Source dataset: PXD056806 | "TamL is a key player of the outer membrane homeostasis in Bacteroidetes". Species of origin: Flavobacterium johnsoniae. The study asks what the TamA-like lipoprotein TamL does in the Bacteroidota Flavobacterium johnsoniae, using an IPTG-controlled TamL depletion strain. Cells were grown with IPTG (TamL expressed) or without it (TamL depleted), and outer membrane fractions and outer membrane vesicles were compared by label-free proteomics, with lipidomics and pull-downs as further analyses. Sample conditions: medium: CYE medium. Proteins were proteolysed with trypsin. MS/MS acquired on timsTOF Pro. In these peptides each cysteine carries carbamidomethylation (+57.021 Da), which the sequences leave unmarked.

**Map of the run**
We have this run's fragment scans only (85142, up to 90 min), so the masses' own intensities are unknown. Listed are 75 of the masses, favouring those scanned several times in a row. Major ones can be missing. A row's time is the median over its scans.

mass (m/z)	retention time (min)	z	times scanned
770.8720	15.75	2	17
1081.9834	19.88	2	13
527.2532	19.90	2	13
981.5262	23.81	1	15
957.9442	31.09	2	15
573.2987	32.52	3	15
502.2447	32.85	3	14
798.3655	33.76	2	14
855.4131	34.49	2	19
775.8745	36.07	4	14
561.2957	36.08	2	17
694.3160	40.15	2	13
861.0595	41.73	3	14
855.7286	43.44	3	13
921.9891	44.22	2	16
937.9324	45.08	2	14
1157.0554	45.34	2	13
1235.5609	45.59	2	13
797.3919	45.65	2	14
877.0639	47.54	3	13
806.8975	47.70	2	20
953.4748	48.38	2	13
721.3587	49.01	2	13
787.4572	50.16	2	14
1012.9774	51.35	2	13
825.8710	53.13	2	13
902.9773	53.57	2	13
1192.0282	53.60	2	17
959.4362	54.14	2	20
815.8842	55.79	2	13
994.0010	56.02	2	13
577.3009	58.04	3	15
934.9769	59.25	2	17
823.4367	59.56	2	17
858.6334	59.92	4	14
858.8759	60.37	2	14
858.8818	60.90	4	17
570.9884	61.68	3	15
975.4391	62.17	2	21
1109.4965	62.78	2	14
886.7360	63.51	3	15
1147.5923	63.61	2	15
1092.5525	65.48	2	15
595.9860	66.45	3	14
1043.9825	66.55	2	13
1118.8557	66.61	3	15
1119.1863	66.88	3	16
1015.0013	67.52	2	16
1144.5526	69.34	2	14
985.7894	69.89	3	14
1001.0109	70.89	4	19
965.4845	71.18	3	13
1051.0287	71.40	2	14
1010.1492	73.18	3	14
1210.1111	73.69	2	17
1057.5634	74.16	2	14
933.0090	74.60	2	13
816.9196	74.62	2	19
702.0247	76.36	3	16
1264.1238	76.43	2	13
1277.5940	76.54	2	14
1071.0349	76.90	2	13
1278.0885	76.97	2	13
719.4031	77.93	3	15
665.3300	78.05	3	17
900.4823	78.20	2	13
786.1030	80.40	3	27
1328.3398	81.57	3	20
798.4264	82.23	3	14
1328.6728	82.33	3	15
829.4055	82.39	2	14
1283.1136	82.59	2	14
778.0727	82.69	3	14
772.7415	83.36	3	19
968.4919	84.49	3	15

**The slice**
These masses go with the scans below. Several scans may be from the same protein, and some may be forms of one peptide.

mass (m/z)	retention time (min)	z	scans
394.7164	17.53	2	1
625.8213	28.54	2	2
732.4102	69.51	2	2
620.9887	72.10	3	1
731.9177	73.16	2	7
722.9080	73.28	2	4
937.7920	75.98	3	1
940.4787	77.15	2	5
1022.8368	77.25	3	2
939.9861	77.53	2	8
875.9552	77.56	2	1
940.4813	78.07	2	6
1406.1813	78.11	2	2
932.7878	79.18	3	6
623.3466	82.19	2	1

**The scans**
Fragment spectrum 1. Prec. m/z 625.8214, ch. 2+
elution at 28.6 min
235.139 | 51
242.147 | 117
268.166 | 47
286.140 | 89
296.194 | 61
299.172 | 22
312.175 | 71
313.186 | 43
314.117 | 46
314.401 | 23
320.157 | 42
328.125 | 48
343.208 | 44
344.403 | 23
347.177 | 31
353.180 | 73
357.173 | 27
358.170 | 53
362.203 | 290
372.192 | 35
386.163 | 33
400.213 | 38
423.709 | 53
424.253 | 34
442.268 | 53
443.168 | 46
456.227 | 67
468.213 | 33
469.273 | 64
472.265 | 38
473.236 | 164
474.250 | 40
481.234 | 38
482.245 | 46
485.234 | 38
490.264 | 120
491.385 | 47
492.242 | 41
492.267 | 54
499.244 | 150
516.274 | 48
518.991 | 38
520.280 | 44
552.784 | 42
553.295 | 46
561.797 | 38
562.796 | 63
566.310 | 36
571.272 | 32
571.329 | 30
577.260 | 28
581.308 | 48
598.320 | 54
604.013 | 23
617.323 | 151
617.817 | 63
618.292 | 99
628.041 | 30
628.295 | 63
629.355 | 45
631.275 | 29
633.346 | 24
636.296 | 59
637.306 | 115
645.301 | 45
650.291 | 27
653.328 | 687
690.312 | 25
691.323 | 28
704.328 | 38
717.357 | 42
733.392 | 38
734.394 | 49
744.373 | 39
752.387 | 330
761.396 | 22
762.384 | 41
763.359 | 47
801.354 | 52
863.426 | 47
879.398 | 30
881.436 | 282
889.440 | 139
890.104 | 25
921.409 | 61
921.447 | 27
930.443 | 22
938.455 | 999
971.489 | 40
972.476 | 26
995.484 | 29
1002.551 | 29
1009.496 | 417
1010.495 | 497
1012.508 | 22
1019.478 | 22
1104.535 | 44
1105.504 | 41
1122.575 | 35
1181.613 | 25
Marked peaks: 362.20 y3 +TNK, 490.26 y4 +Q, 653.33 y5 +Y, 752.39 y6 +V, 881.44 y7 +E, 938.46 y8 +G, 1009.50 y9 +A, 1122.58 y10 +L, 561.80 y10 2+, 242.15 b3 +AGL, 313.19 b4 +A, 499.24 b6 +GE, 598.32 b7 +V, 761.40 b8 +Y, 889.44 b9 +Q, 1104.54 b11 +TN, 473.24 y4-NH3, 636.30 y5-NH3, 734.39 y6-H2O, 863.43 y7-H2O, 921.45 y8-NH3, 552.78 y10-H2O 2+, 581.31 y11-H2O 2+, 481.23 b6-H2O, 972.48 b10-H2O, 733.39 a8, 286.14 internal-GEV, 299.17 internal-GLAG, 492.24 internal-VYQT, 1010.50 y9 M+1
Peptide: AGLAGEVYQTNK 99%

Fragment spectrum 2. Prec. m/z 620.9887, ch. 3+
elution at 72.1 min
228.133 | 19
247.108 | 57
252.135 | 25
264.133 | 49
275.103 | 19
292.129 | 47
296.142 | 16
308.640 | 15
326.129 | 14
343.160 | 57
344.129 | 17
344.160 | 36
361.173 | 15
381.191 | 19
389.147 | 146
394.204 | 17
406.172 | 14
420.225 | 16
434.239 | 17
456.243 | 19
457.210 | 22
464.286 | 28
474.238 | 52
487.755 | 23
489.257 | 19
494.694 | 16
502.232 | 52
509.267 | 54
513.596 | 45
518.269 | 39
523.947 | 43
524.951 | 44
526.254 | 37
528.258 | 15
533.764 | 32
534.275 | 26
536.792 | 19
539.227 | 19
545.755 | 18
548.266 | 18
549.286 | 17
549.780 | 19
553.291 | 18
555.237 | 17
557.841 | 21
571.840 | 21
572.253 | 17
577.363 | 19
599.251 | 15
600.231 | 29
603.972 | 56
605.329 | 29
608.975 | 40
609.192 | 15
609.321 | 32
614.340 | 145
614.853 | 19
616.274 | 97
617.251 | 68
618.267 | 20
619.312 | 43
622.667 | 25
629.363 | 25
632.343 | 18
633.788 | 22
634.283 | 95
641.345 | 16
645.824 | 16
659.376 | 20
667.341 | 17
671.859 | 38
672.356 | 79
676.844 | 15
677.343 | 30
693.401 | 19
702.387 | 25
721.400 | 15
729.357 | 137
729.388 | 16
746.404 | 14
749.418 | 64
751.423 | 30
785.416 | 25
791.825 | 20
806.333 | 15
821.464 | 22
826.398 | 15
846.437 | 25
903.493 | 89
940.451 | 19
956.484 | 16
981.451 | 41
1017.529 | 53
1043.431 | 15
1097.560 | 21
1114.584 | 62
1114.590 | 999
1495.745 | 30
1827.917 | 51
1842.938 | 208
Marked peaks: no ion series assigned
Peptide: no peptide assigned

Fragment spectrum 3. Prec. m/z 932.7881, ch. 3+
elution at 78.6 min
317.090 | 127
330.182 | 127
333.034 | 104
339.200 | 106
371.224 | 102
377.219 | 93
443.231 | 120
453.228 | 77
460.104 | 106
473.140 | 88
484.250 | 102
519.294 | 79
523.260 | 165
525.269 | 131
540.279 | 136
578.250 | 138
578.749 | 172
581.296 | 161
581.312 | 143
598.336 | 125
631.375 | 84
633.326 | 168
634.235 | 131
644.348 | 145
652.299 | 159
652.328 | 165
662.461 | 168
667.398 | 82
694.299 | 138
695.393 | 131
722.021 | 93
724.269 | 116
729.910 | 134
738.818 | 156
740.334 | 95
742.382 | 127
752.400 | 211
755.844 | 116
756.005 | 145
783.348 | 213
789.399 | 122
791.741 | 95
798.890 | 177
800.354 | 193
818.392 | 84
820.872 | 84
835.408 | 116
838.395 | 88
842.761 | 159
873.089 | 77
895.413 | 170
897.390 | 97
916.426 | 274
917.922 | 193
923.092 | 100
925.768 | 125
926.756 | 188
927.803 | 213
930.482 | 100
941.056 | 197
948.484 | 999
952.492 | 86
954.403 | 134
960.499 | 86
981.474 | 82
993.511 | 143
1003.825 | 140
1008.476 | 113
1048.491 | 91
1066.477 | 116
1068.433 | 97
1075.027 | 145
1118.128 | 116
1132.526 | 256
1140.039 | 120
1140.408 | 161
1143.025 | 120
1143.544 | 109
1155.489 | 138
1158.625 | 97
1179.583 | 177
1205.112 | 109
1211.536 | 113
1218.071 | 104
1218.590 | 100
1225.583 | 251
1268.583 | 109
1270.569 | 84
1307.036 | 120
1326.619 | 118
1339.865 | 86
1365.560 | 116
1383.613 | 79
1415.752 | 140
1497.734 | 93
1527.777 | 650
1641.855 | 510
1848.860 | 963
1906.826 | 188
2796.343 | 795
Marked peaks: 523.26 y4, 652.30 y5 +E, 783.35 y6 +M, 897.39 y7 +N, 954.40 y8 +G, 1068.43 y9 +N, 1155.49 y10 +S, 578.25 y10 2+, 1268.58 y11 +L, 755.84 y13 2+ +QN, 1848.86 y16 +PIQ, 981.47 y17 2+ +L, 1140.04 y20 2+ +N(deam)AM, 633.33 b6, 835.41 b8 +AM, 948.48 b9 +L, 1158.63 b11 +PI, 1641.86 b15, 1365.56 y12-NH3, 916.43 y16-NH3 2+, 330.18 b3-H2O, 930.48 b9-H2O, 2796.34 parent, 339.20 internal-PIQ, 484.25 internal-IQQN, 578.75 y10 2+ M+1
Peptide: FSIGIN(deam)AMLPIQQNLSNGNMEANYR 98%

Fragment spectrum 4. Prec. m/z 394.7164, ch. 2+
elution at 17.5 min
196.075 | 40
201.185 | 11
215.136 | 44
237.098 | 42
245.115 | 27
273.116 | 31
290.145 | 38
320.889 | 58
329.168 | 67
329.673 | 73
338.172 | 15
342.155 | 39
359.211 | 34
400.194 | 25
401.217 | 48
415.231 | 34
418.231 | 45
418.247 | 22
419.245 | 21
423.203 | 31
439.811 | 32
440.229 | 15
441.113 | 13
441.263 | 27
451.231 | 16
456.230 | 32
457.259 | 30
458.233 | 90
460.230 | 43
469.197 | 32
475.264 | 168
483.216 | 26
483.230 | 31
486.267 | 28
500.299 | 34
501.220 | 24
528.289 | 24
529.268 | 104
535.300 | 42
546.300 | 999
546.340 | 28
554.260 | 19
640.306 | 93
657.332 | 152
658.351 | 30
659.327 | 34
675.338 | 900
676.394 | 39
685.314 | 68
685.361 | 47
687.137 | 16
Marked peaks: 290.15 y2 +DR, 418.25 y3 +K, 475.26 y4 +G, 546.30 y5 +A, 675.34 y6 +E, 338.17 y6 2+, 273.12 y2-NH3, 401.22 y3-NH3, 457.26 y4-H2O, 458.23 y4-NH3, 528.29 y5-H2O, 529.27 y5-NH3, 657.33 y6-H2O, 329.17 y6-H2O 2+, 215.14 a2
Peptide: IEAGKDR 99%

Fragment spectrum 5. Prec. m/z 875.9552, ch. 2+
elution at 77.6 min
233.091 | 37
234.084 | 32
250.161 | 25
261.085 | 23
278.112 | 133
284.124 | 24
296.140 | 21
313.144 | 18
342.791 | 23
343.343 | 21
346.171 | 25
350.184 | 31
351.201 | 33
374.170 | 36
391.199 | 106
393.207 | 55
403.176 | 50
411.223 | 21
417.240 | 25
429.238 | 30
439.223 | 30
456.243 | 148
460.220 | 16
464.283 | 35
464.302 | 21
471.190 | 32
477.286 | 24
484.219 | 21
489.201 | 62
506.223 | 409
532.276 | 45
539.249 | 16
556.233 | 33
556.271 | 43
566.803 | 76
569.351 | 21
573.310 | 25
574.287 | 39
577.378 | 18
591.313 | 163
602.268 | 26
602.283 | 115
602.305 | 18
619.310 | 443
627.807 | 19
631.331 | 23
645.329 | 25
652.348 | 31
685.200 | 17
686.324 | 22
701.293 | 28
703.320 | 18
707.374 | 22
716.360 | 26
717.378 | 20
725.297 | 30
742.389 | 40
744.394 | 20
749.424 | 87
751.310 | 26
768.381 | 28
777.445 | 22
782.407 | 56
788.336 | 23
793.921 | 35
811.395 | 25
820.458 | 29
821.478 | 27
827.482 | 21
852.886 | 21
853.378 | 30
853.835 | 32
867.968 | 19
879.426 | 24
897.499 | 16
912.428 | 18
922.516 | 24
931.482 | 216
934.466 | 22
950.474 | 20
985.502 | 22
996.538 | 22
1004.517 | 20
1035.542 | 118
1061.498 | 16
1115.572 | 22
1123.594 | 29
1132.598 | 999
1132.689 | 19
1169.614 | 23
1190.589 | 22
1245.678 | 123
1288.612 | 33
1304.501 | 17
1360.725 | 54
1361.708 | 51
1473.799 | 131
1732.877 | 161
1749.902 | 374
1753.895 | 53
Marked peaks: 351.20 y3 +FGK, 464.28 y4 +L, 577.38 y5 +I, 749.42 y7 +GD, 820.46 y8 +A, 1035.54 y10 +NT, 1132.60 y11 +P, 566.80 y11 2+, 1245.68 y12 +L, 1360.73 y13 +D, 1473.80 y14 +L, 278.11 b2 +YN, 391.20 b3 +L, 506.22 b4 +D, 619.31 b5 +L, 716.36 b6 +P, 1115.57 y11-NH3, 261.09 b2-NH3, 374.17 b3-NH3, 489.20 b4-NH3, 602.28 b5-NH3, 591.31 a5, 456.24 internal-NLDL, 556.23 internal-PNTAGD
Peptide: YNLDLPNTAGDILFGK 99%

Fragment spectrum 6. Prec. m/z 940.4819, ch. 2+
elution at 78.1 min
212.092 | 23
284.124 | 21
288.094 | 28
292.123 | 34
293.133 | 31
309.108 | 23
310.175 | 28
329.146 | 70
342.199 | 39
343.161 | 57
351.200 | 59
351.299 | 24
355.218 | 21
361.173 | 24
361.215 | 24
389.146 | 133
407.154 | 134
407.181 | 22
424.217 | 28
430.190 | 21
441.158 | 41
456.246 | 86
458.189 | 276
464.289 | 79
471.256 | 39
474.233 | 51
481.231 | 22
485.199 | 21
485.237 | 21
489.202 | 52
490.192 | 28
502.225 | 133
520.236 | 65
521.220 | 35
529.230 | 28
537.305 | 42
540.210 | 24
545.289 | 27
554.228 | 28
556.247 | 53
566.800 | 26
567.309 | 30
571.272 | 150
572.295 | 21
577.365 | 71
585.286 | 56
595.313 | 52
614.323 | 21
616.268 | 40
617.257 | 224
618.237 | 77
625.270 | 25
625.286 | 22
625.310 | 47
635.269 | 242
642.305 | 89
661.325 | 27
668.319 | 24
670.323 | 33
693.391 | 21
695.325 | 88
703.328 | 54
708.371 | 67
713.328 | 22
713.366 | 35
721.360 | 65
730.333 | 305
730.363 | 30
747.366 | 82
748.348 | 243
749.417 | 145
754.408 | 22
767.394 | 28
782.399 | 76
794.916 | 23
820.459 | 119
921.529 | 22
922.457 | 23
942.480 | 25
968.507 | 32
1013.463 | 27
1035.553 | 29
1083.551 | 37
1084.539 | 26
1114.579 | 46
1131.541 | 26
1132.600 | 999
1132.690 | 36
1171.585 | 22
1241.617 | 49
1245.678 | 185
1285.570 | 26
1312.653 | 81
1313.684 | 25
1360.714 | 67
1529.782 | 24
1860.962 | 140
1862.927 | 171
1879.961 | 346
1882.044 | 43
Against scan 5, the neutral mass is about 129.05 Da heavier. Recurring here: scan 5's y5, y7, y8, y10, y11, y11 2+, y12 and y13. Moved by the same mass: that scan's b4 to 635.27 (b5 here), b5 to 748.35 (b6 here).
Marked peaks: 351.20 y3 +FGK, 464.29 y4 +L, 577.37 y5 +I, 749.42 y7 +GD, 820.46 y8 +A, 1035.55 y10 +NT, 1132.60 y11 +P, 566.80 y11 2+, 1245.68 y12 +L, 1360.71 y13 +D, 407.15 b3 +Q(deam)YN, 520.24 b4 +L, 635.27 b5 +D, 748.35 b6 +L, 1131.54 b10, 1114.58 y11-H2O, 389.15 b3-H2O, 502.23 b4-H2O, 617.26 b5-H2O, 618.24 b5-NH3, 730.33 b6-H2O, 1285.57 b12-H2O, 342.20 internal-LDL, 343.16 internal-NLD, 456.25 internal-NLDL
Peptide: Q(deam)YNLDLPNTAGDILFGK 50% / QYN(deam)LDLPNTAGDILFGK 45%
Same sequence; the site is what is uncertain.

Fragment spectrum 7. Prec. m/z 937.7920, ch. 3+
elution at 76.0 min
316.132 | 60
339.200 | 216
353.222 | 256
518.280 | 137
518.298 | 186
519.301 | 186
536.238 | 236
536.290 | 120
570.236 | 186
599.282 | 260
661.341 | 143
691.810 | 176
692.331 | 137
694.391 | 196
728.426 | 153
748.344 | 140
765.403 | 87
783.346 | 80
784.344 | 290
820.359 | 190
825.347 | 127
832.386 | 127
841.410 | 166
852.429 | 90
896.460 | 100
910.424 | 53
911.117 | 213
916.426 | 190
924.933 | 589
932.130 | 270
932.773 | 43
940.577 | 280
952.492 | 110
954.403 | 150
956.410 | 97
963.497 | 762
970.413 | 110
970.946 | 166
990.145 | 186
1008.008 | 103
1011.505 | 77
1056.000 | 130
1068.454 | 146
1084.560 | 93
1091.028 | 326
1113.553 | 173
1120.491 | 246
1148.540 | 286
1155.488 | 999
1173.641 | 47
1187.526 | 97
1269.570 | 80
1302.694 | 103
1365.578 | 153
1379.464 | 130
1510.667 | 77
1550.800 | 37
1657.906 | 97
Compared with scan 3, the neutral mass is about 15.01 Da heavier. Shared peaks include scan 3's y6, y8, y9 and y10. Shifted by that mass: scan 3's b9 to 963.50, b11 to 1173.64.
Marked peaks: 783.35 y6, 954.40 y8 +GN, 1068.45 y9 +N, 1155.49 y10 +S, 691.81 y12 2+ +NL, 1510.67 y13 +Q, 924.93 y16 2+ +PIQ, 518.30 b5, 963.50 b9, 1173.64 b11 +PI, 1365.58 y12-NH3, 916.43 y16-NH3 2+, 339.20 internal-PIQ, 694.39 internal-PIQQNL
Peptide: FSIGINAM(ox)LPIQQNLSNGNMEANYR 90%

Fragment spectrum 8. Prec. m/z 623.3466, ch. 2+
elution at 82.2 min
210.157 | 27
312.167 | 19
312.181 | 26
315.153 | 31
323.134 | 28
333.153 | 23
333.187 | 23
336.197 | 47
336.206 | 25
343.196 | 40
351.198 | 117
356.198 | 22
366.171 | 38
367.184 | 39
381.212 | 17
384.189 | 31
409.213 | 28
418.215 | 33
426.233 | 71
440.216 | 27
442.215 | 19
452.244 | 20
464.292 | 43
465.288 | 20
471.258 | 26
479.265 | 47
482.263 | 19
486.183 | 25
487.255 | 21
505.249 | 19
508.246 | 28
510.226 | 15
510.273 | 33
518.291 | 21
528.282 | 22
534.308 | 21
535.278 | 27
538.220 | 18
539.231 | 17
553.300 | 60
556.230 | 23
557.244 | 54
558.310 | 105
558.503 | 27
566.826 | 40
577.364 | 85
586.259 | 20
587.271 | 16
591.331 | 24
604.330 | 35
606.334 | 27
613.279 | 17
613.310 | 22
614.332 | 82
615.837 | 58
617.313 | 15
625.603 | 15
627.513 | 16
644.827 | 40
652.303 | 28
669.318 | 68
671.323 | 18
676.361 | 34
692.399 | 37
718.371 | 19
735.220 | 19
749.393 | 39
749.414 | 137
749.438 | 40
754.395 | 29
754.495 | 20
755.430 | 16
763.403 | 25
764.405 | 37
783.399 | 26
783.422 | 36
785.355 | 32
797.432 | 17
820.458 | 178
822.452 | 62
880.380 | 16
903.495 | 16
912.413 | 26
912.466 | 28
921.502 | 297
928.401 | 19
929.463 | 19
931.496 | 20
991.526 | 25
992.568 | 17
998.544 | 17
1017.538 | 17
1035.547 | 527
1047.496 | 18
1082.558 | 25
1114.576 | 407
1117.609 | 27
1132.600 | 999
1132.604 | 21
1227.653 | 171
Relative to scan 5, this peptide measures about 505.22 Da lighter. The peaks in common include that scan's y3, y4, y5, y7, y8, y10 and y11.
Marked peaks: 351.20 y3 +FGK, 464.29 y4 +L, 577.36 y5 +I, 692.40 y6 +D, 749.41 y7 +G, 820.46 y8 +A, 921.50 y9 +T, 1035.55 y10 +N, 1132.60 y11 +P, 426.23 b4, 669.32 b7 +AGD, 903.50 y9-H2O, 452.24 y9-H2O 2+, 1017.54 y10-H2O, 1114.58 y11-H2O, 409.21 b4-NH3, 479.27 b5-H2O, 652.30 b7-NH3, 764.41 b8-H2O, 1082.56 b11-NH3, 614.33 parent-H2O 2+, 384.19 internal-PNTA
Peptide: LPNTAGDILFGK 99%

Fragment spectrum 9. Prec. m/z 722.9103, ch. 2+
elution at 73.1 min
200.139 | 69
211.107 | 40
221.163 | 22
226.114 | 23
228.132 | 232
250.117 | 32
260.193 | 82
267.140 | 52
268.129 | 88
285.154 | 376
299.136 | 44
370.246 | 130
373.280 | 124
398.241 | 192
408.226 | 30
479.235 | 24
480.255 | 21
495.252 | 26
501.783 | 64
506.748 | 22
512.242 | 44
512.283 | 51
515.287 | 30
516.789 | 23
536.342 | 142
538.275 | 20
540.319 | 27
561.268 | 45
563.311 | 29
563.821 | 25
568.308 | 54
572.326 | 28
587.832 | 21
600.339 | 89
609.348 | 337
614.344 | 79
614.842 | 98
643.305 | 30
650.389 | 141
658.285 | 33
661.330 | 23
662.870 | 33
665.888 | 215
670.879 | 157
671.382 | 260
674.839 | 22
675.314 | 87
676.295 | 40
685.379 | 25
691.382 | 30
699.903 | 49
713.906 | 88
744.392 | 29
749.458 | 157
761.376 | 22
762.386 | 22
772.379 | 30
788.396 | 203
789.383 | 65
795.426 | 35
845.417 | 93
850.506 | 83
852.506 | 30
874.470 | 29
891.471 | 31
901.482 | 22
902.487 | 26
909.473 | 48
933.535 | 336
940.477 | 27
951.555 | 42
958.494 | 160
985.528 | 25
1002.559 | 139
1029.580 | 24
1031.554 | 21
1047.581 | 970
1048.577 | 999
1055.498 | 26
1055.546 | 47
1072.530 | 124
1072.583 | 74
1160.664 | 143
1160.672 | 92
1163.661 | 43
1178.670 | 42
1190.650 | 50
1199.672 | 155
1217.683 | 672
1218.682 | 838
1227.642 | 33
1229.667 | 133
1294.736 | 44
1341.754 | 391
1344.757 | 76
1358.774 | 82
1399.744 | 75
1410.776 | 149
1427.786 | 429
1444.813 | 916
Marked peaks: 260.19 y2 +LK, 373.28 y3 +I, 536.34 y4 +Y, 650.39 y5 +N, 749.46 y6 +V, 850.51 y7 +T, 933.54 y8 +T(-h2o), 1047.58 y9 +N, 1160.66 y10 +L, 1217.68 y11 +G, 609.35 y11 2+, 665.89 y12 2+ +L, 228.13 b2 +NL, 285.15 b3 +G, 398.24 b4 +L, 512.28 b5 +N, 795.43 b8 +T(-h2o)TV, 909.47 b9 +N, 1072.53 b10 +Y, 1029.58 y9-H2O, 515.29 y9-H2O 2+, 572.33 y10-NH3 2+, 1199.67 y11-H2O, 600.34 y11-H2O 2+, 211.11 b2-NH3, 267.14 b3-H2O, 268.13 b3-NH3, 495.25 b5-NH3, 891.47 b9-H2O, 1055.50 b10-NH3, 200.14 a2, 370.25 a4, 713.91 parent-H2O 2+, 1444.81 parent, 299.14 internal-NT(-h2o)T, 1048.58 y9 M+1, 1218.68 y11 M+1
Peptide: NLGLNT(-h2o)TVNYILK 85%

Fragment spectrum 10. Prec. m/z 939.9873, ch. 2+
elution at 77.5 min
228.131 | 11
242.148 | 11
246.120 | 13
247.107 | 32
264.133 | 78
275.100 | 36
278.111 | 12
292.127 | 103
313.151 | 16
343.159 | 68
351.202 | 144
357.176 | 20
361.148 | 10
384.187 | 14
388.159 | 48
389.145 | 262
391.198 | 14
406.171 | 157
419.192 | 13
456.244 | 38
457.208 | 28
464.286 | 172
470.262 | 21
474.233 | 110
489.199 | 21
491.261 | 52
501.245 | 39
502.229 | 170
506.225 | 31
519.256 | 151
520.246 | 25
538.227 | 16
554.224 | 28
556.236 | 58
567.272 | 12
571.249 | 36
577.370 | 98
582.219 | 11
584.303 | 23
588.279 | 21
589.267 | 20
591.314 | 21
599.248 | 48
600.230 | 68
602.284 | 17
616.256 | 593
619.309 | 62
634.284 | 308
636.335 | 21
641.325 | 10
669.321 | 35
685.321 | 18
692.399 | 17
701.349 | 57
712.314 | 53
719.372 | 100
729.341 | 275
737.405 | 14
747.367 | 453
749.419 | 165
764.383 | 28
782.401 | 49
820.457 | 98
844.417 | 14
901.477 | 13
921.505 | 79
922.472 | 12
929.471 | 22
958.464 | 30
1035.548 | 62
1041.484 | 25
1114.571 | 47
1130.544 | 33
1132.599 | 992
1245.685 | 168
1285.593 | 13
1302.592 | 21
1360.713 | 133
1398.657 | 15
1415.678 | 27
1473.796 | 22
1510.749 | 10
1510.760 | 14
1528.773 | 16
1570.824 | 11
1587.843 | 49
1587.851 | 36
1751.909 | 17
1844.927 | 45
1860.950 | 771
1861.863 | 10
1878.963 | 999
Relative to scan 5, this peptide measures about 128.06 Da heavier. Recurring here: scan 5's y5, y7, y8, y10, y11, y12, y13 and y14. Shifted by that mass: scan 5's b2 to 406.17 (b3 here), b3 to 519.26 (b4 here), b4 to 634.28 (b5 here), b5 to 747.37 (b6 here), b6 to 844.42 (b7 here).
Marked peaks: 351.20 y3 +FGK, 464.29 y4 +L, 577.37 y5 +I, 692.40 y6 +D, 749.42 y7 +G, 820.46 y8 +A, 921.51 y9 +T, 1035.55 y10 +N, 1132.60 y11 +P, 1245.69 y12 +L, 1360.71 y13 +D, 1473.80 y14 +L, 737.41 y14 2+, 1587.84 y15 +N, 292.13 b2 +QY, 406.17 b3 +N, 519.26 b4 +L, 634.28 b5 +D, 747.37 b6 +L, 844.42 b7 +P, 958.46 b8 +N, 1130.54 b10 +TA, 1302.59 b12 +GD, 1415.68 b13 +I, 1528.77 b14 +L, 1570.82 y15-NH3, 275.10 b2-NH3, 388.16 b3-H2O, 389.15 b3-NH3, 501.25 b4-H2O, 502.23 b4-NH3, 1398.66 b13-NH3, 1510.75 b14-H2O, 264.13 a2, 491.26 a4, 719.37 a6, 1878.96 parent, 278.11 internal-YN, 313.15 internal-PNT, 343.16 internal-NLD, 357.18 internal-AGDI, 384.19 internal-PNTA, 391.20 internal-YNL, 456.24 internal-NLDL, 506.23 internal-YNLD, 556.24 internal-PNTAGD
Peptide: QYNLDLPNTAGDILFGK 99%

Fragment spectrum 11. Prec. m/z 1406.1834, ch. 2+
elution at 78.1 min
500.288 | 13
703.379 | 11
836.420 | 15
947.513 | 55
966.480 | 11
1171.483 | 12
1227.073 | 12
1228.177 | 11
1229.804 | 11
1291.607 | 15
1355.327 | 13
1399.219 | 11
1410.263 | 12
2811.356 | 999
Marked peaks: 1171.48 y10, 703.38 b7, 947.51 b9 +ML, 500.29 b5-H2O, 2811.36 parent
Peptide: FSIGINAMLPIQQNLSNGNM(ox)EANYR 60%

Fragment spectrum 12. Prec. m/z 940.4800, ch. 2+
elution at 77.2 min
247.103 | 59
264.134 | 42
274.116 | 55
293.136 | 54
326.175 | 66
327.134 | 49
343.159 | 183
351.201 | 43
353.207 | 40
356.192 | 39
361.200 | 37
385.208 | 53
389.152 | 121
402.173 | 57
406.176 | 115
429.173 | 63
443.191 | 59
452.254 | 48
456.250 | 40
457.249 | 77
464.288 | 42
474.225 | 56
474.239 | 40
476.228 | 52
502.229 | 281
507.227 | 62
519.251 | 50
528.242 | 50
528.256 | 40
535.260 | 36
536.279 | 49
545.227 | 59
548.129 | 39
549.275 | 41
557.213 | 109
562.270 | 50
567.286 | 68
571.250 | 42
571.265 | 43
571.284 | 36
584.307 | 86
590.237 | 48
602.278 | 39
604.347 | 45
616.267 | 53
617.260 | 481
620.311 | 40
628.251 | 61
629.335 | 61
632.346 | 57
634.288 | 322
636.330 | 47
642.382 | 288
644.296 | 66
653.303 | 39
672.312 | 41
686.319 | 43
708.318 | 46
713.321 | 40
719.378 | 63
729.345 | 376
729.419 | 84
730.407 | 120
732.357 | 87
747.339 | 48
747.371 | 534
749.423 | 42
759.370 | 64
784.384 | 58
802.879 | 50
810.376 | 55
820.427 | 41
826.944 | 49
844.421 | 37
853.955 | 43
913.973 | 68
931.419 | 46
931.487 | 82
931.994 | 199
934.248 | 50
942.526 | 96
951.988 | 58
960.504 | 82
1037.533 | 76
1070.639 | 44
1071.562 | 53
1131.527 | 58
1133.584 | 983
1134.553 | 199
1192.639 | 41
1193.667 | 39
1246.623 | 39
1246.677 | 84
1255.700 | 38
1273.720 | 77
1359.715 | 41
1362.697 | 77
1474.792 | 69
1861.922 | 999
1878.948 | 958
Against scan 10, this peptide measures about 0.99 Da heavier. Shared peaks include that scan's b3, b4, b5, b6, b7, y3, y4 and y7. Shifted by that mass: scan 10's b10 to 1131.53, y11 to 1133.58, y12 to 1246.68, y14 to 1474.79.
Marked peaks: 351.20 y3 +FGK, 464.29 y4 +L, 749.42 y7 +GDI, 1133.58 y11, 567.29 y11 2+, 1246.68 y12 +L, 1474.79 y14 +LD, 406.18 b3 +QYN, 519.25 b4 +L, 634.29 b5 +D, 747.37 b6 +L, 844.42 b7 +P, 1131.53 b10 +N(deam)TA, 452.25 y9-H2O 2+, 274.12 b2-H2O, 389.15 b3-NH3, 502.23 b4-NH3, 616.27 b5-H2O, 617.26 b5-NH3, 729.35 b6-H2O, 264.13 a2, 719.38 a6, 931.49 parent-H2O 2+, 326.18 internal-DLP, 456.25 internal-NLDL
Peptide: QYNLDLPN(deam)TAGDILFGK 95%

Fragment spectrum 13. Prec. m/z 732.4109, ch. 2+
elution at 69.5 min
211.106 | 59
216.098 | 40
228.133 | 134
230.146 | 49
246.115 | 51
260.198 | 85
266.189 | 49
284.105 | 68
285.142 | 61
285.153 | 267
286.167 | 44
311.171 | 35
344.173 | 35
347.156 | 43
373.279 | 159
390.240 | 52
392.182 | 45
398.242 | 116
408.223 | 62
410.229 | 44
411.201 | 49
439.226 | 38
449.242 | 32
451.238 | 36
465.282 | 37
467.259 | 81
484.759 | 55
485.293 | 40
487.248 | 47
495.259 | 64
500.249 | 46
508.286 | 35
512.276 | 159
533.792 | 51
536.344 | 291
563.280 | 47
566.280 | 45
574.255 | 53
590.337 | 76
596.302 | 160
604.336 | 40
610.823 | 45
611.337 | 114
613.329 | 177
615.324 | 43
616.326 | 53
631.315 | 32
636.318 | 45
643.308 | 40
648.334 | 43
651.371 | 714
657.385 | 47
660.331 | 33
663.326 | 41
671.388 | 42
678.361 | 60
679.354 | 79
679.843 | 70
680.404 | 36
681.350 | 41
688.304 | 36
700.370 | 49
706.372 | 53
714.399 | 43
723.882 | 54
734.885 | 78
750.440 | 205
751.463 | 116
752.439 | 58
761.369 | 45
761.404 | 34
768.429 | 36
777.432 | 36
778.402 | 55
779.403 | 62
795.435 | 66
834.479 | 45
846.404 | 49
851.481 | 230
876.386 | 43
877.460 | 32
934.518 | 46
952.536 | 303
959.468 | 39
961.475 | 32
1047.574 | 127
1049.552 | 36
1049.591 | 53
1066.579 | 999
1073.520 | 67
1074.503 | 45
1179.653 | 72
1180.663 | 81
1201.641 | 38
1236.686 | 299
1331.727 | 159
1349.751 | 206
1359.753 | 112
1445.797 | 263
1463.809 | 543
Relative to scan 9, this peptide measures about 19.00 Da heavier. Recurring here: that scan's b2, b3, b4, b5, y2, y3 and y4. Moved by the same mass: scan 9's y8 to 952.54, y9 to 1066.58, y10 to 1179.65, y11 to 1236.69.
Marked peaks: 260.20 y2 +LK, 373.28 y3 +I, 536.34 y4 +Y, 651.37 y5 +N(deam), 750.44 y6 +V, 851.48 y7 +T, 952.54 y8 +T, 1066.58 y9 +N, 533.79 y9 2+, 1179.65 y10 +L, 590.34 y10 2+, 1236.69 y11 +G, 1349.75 y12 +L, 228.13 b2 +NL, 285.15 b3 +G, 398.24 b4 +L, 512.28 b5 +N, 613.33 b6 +T, 934.52 y8-H2O, 1049.55 y9-NH3, 211.11 b2-NH3, 495.26 b5-NH3, 596.30 b6-NH3, 795.44 b8-H2O, 1073.52 b10-H2O, 1074.50 b10-NH3, 723.88 parent-NH3 2+, 1463.81 parent, 216.10 internal-NT, 390.24 internal-YIL, 392.18 internal-N(deam)YI, 1180.66 y10 M+1
Peptide: NLGLNTTVN(deam)YILK 99%

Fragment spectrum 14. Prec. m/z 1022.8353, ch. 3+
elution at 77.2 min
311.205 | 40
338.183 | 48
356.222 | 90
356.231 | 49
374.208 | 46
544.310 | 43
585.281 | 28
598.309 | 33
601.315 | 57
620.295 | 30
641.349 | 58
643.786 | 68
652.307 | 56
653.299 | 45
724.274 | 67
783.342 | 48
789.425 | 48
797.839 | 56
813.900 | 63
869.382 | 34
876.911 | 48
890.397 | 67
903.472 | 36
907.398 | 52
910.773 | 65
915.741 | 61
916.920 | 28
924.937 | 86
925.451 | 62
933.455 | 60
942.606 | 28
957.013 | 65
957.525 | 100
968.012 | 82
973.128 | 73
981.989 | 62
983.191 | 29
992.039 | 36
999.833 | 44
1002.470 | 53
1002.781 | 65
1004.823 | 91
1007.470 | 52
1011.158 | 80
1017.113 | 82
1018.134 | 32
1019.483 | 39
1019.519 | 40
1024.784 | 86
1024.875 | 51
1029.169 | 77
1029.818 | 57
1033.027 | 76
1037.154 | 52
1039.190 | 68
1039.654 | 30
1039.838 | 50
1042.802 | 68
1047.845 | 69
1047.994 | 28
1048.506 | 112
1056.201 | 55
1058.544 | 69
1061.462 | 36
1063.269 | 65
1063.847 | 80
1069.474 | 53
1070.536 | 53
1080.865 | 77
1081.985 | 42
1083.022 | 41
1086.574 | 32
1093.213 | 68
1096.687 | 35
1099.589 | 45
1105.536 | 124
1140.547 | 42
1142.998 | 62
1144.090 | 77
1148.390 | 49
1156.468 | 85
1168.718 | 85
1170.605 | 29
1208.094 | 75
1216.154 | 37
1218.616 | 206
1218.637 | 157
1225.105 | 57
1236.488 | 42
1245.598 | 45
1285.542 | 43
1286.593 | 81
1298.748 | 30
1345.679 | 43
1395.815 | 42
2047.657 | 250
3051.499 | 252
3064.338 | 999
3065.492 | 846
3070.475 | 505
Compared with scan 7, this peptide measures about 255.13 Da heavier. Recurring here: that scan's y6 and y16 2+. Moved by the same mass: scan 7's b9 to 1218.64 (b11 here).
Marked peaks: 338.18 y2 +YR, 652.31 y5 +EAN, 783.34 y6 +M, 924.94 y16 2+, 789.43 b7, 903.47 b8 +N, 1105.54 b10 +AM, 1218.64 b11 +L, 1208.09 b22 2+, 601.32 b5-H2O
Peptide: DRFSIGINAMLPIQQNLSNGNMEANYR 90%

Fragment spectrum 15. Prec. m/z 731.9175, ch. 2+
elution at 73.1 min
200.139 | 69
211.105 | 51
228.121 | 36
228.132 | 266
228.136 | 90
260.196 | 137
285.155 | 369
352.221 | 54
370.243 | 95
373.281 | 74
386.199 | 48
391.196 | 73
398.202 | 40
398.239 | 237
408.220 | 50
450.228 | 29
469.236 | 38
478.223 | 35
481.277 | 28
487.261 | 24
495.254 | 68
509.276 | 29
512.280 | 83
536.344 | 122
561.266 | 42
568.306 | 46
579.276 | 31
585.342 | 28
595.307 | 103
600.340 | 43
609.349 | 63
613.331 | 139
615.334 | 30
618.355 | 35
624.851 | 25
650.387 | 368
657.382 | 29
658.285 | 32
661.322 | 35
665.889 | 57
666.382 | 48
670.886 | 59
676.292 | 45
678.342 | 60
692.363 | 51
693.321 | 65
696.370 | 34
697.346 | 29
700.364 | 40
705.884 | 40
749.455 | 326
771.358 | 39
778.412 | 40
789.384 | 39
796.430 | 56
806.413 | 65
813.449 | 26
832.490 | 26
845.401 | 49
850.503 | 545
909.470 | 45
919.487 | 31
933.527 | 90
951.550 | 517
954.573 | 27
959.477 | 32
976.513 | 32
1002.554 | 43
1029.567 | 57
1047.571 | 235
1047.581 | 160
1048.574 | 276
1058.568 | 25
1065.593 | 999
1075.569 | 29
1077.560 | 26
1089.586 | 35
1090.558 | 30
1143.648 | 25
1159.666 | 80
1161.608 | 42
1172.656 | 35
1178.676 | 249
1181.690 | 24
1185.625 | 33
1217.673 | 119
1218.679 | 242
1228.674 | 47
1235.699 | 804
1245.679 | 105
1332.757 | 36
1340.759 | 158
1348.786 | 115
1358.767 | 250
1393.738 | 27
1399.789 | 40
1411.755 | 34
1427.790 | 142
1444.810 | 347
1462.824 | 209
Compared with scan 13, this peptide measures about 0.99 Da lighter. Shared peaks include scan 13's b2, b3, b4, b5, b6, y2, y3 and y4. Moved by the same mass: scan 13's y5 to 650.39, y6 to 749.46, y7 to 850.50, y8 to 951.55, y9 to 1065.59.
Marked peaks: 260.20 y2 +LK, 373.28 y3 +I, 536.34 y4 +Y, 650.39 y5 +N, 749.46 y6 +V, 850.50 y7 +T, 951.55 y8 +T, 1065.59 y9 +N, 1178.68 y10 +L, 1235.70 y11 +G, 618.36 y11 2+, 1348.79 y12 +L, 228.14 b2 +NL, 285.16 b3 +G, 398.24 b4 +L, 512.28 b5 +N, 613.33 b6 +T, 813.45 b8 +TV, 1090.56 b10 +NY, 832.49 y7-H2O, 1047.58 y9-H2O, 1048.57 y9-NH3, 1218.68 y11-NH3, 609.35 y11-H2O 2+, 665.89 y12-H2O 2+, 666.38 y12-NH3 2+, 211.11 b2-NH3, 495.25 b5-NH3, 696.37 b7-H2O, 697.35 b7-NH3, 796.43 b8-NH3, 909.47 b9-H2O, 1185.63 b11-H2O, 200.14 a2, 370.24 a4, 1462.82 parent, 391.20 internal-NYI
Peptide: NLGLNTTVNYILK 99%

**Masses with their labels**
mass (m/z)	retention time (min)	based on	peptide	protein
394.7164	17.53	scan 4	IEAGKDR	Transporter (A0A1M5JLB0)
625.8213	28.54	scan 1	AGLAGEVYQTNK	Transporter (A0A1M5JLB0)
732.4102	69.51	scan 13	NLGLNTTVN(deam)YILK	Transporter (A0A1M5JLB0)
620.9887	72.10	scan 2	unknown	-
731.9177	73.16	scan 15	NLGLNTTVNYILK	Transporter (A0A1M5JLB0)
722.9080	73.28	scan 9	NLGLNT(-h2o)TVNYILK	Transporter (A0A1M5JLB0)
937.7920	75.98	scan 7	FSIGINAM(ox)LPIQQNLSNGNMEANYR	Transporter (A0A1M5JLB0)
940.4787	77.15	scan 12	QYNLDLPN(deam)TAGDILFGK	Transporter (A0A1M5JLB0)
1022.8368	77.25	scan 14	DRFSIGINAMLPIQQNLSNGNMEANYR	Transporter (A0A1M5JLB0)
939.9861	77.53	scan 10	QYNLDLPNTAGDILFGK	Transporter (A0A1M5JLB0)
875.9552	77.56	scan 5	YNLDLPNTAGDILFGK	Transporter (A0A1M5JLB0)
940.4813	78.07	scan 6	Q(deam)YNLDLPNTAGDILFGK (site uncertain)	Transporter (A0A1M5JLB0)
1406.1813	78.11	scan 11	FSIGINAMLPIQQNLSNGNM(ox)EANYR (uncertain)	Transporter (A0A1M5JLB0), if the peptide is right
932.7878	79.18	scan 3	FSIGIN(deam)AMLPIQQNLSNGNMEANYR	Transporter (A0A1M5JLB0)
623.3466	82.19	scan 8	LPNTAGDILFGK	Transporter (A0A1M5JLB0)

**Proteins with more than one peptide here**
- Scans 1, 3, 4, 5, 6, 7, 8, 9, 10, 12, 13, 14 and 15: 8 peptides of Transporter (SAMN05444388_102590, A0A1M5JLB0). These scans cover residues 202-214, 248-276 and 279-310 of its 319 residues. Scan 11 may belong here too.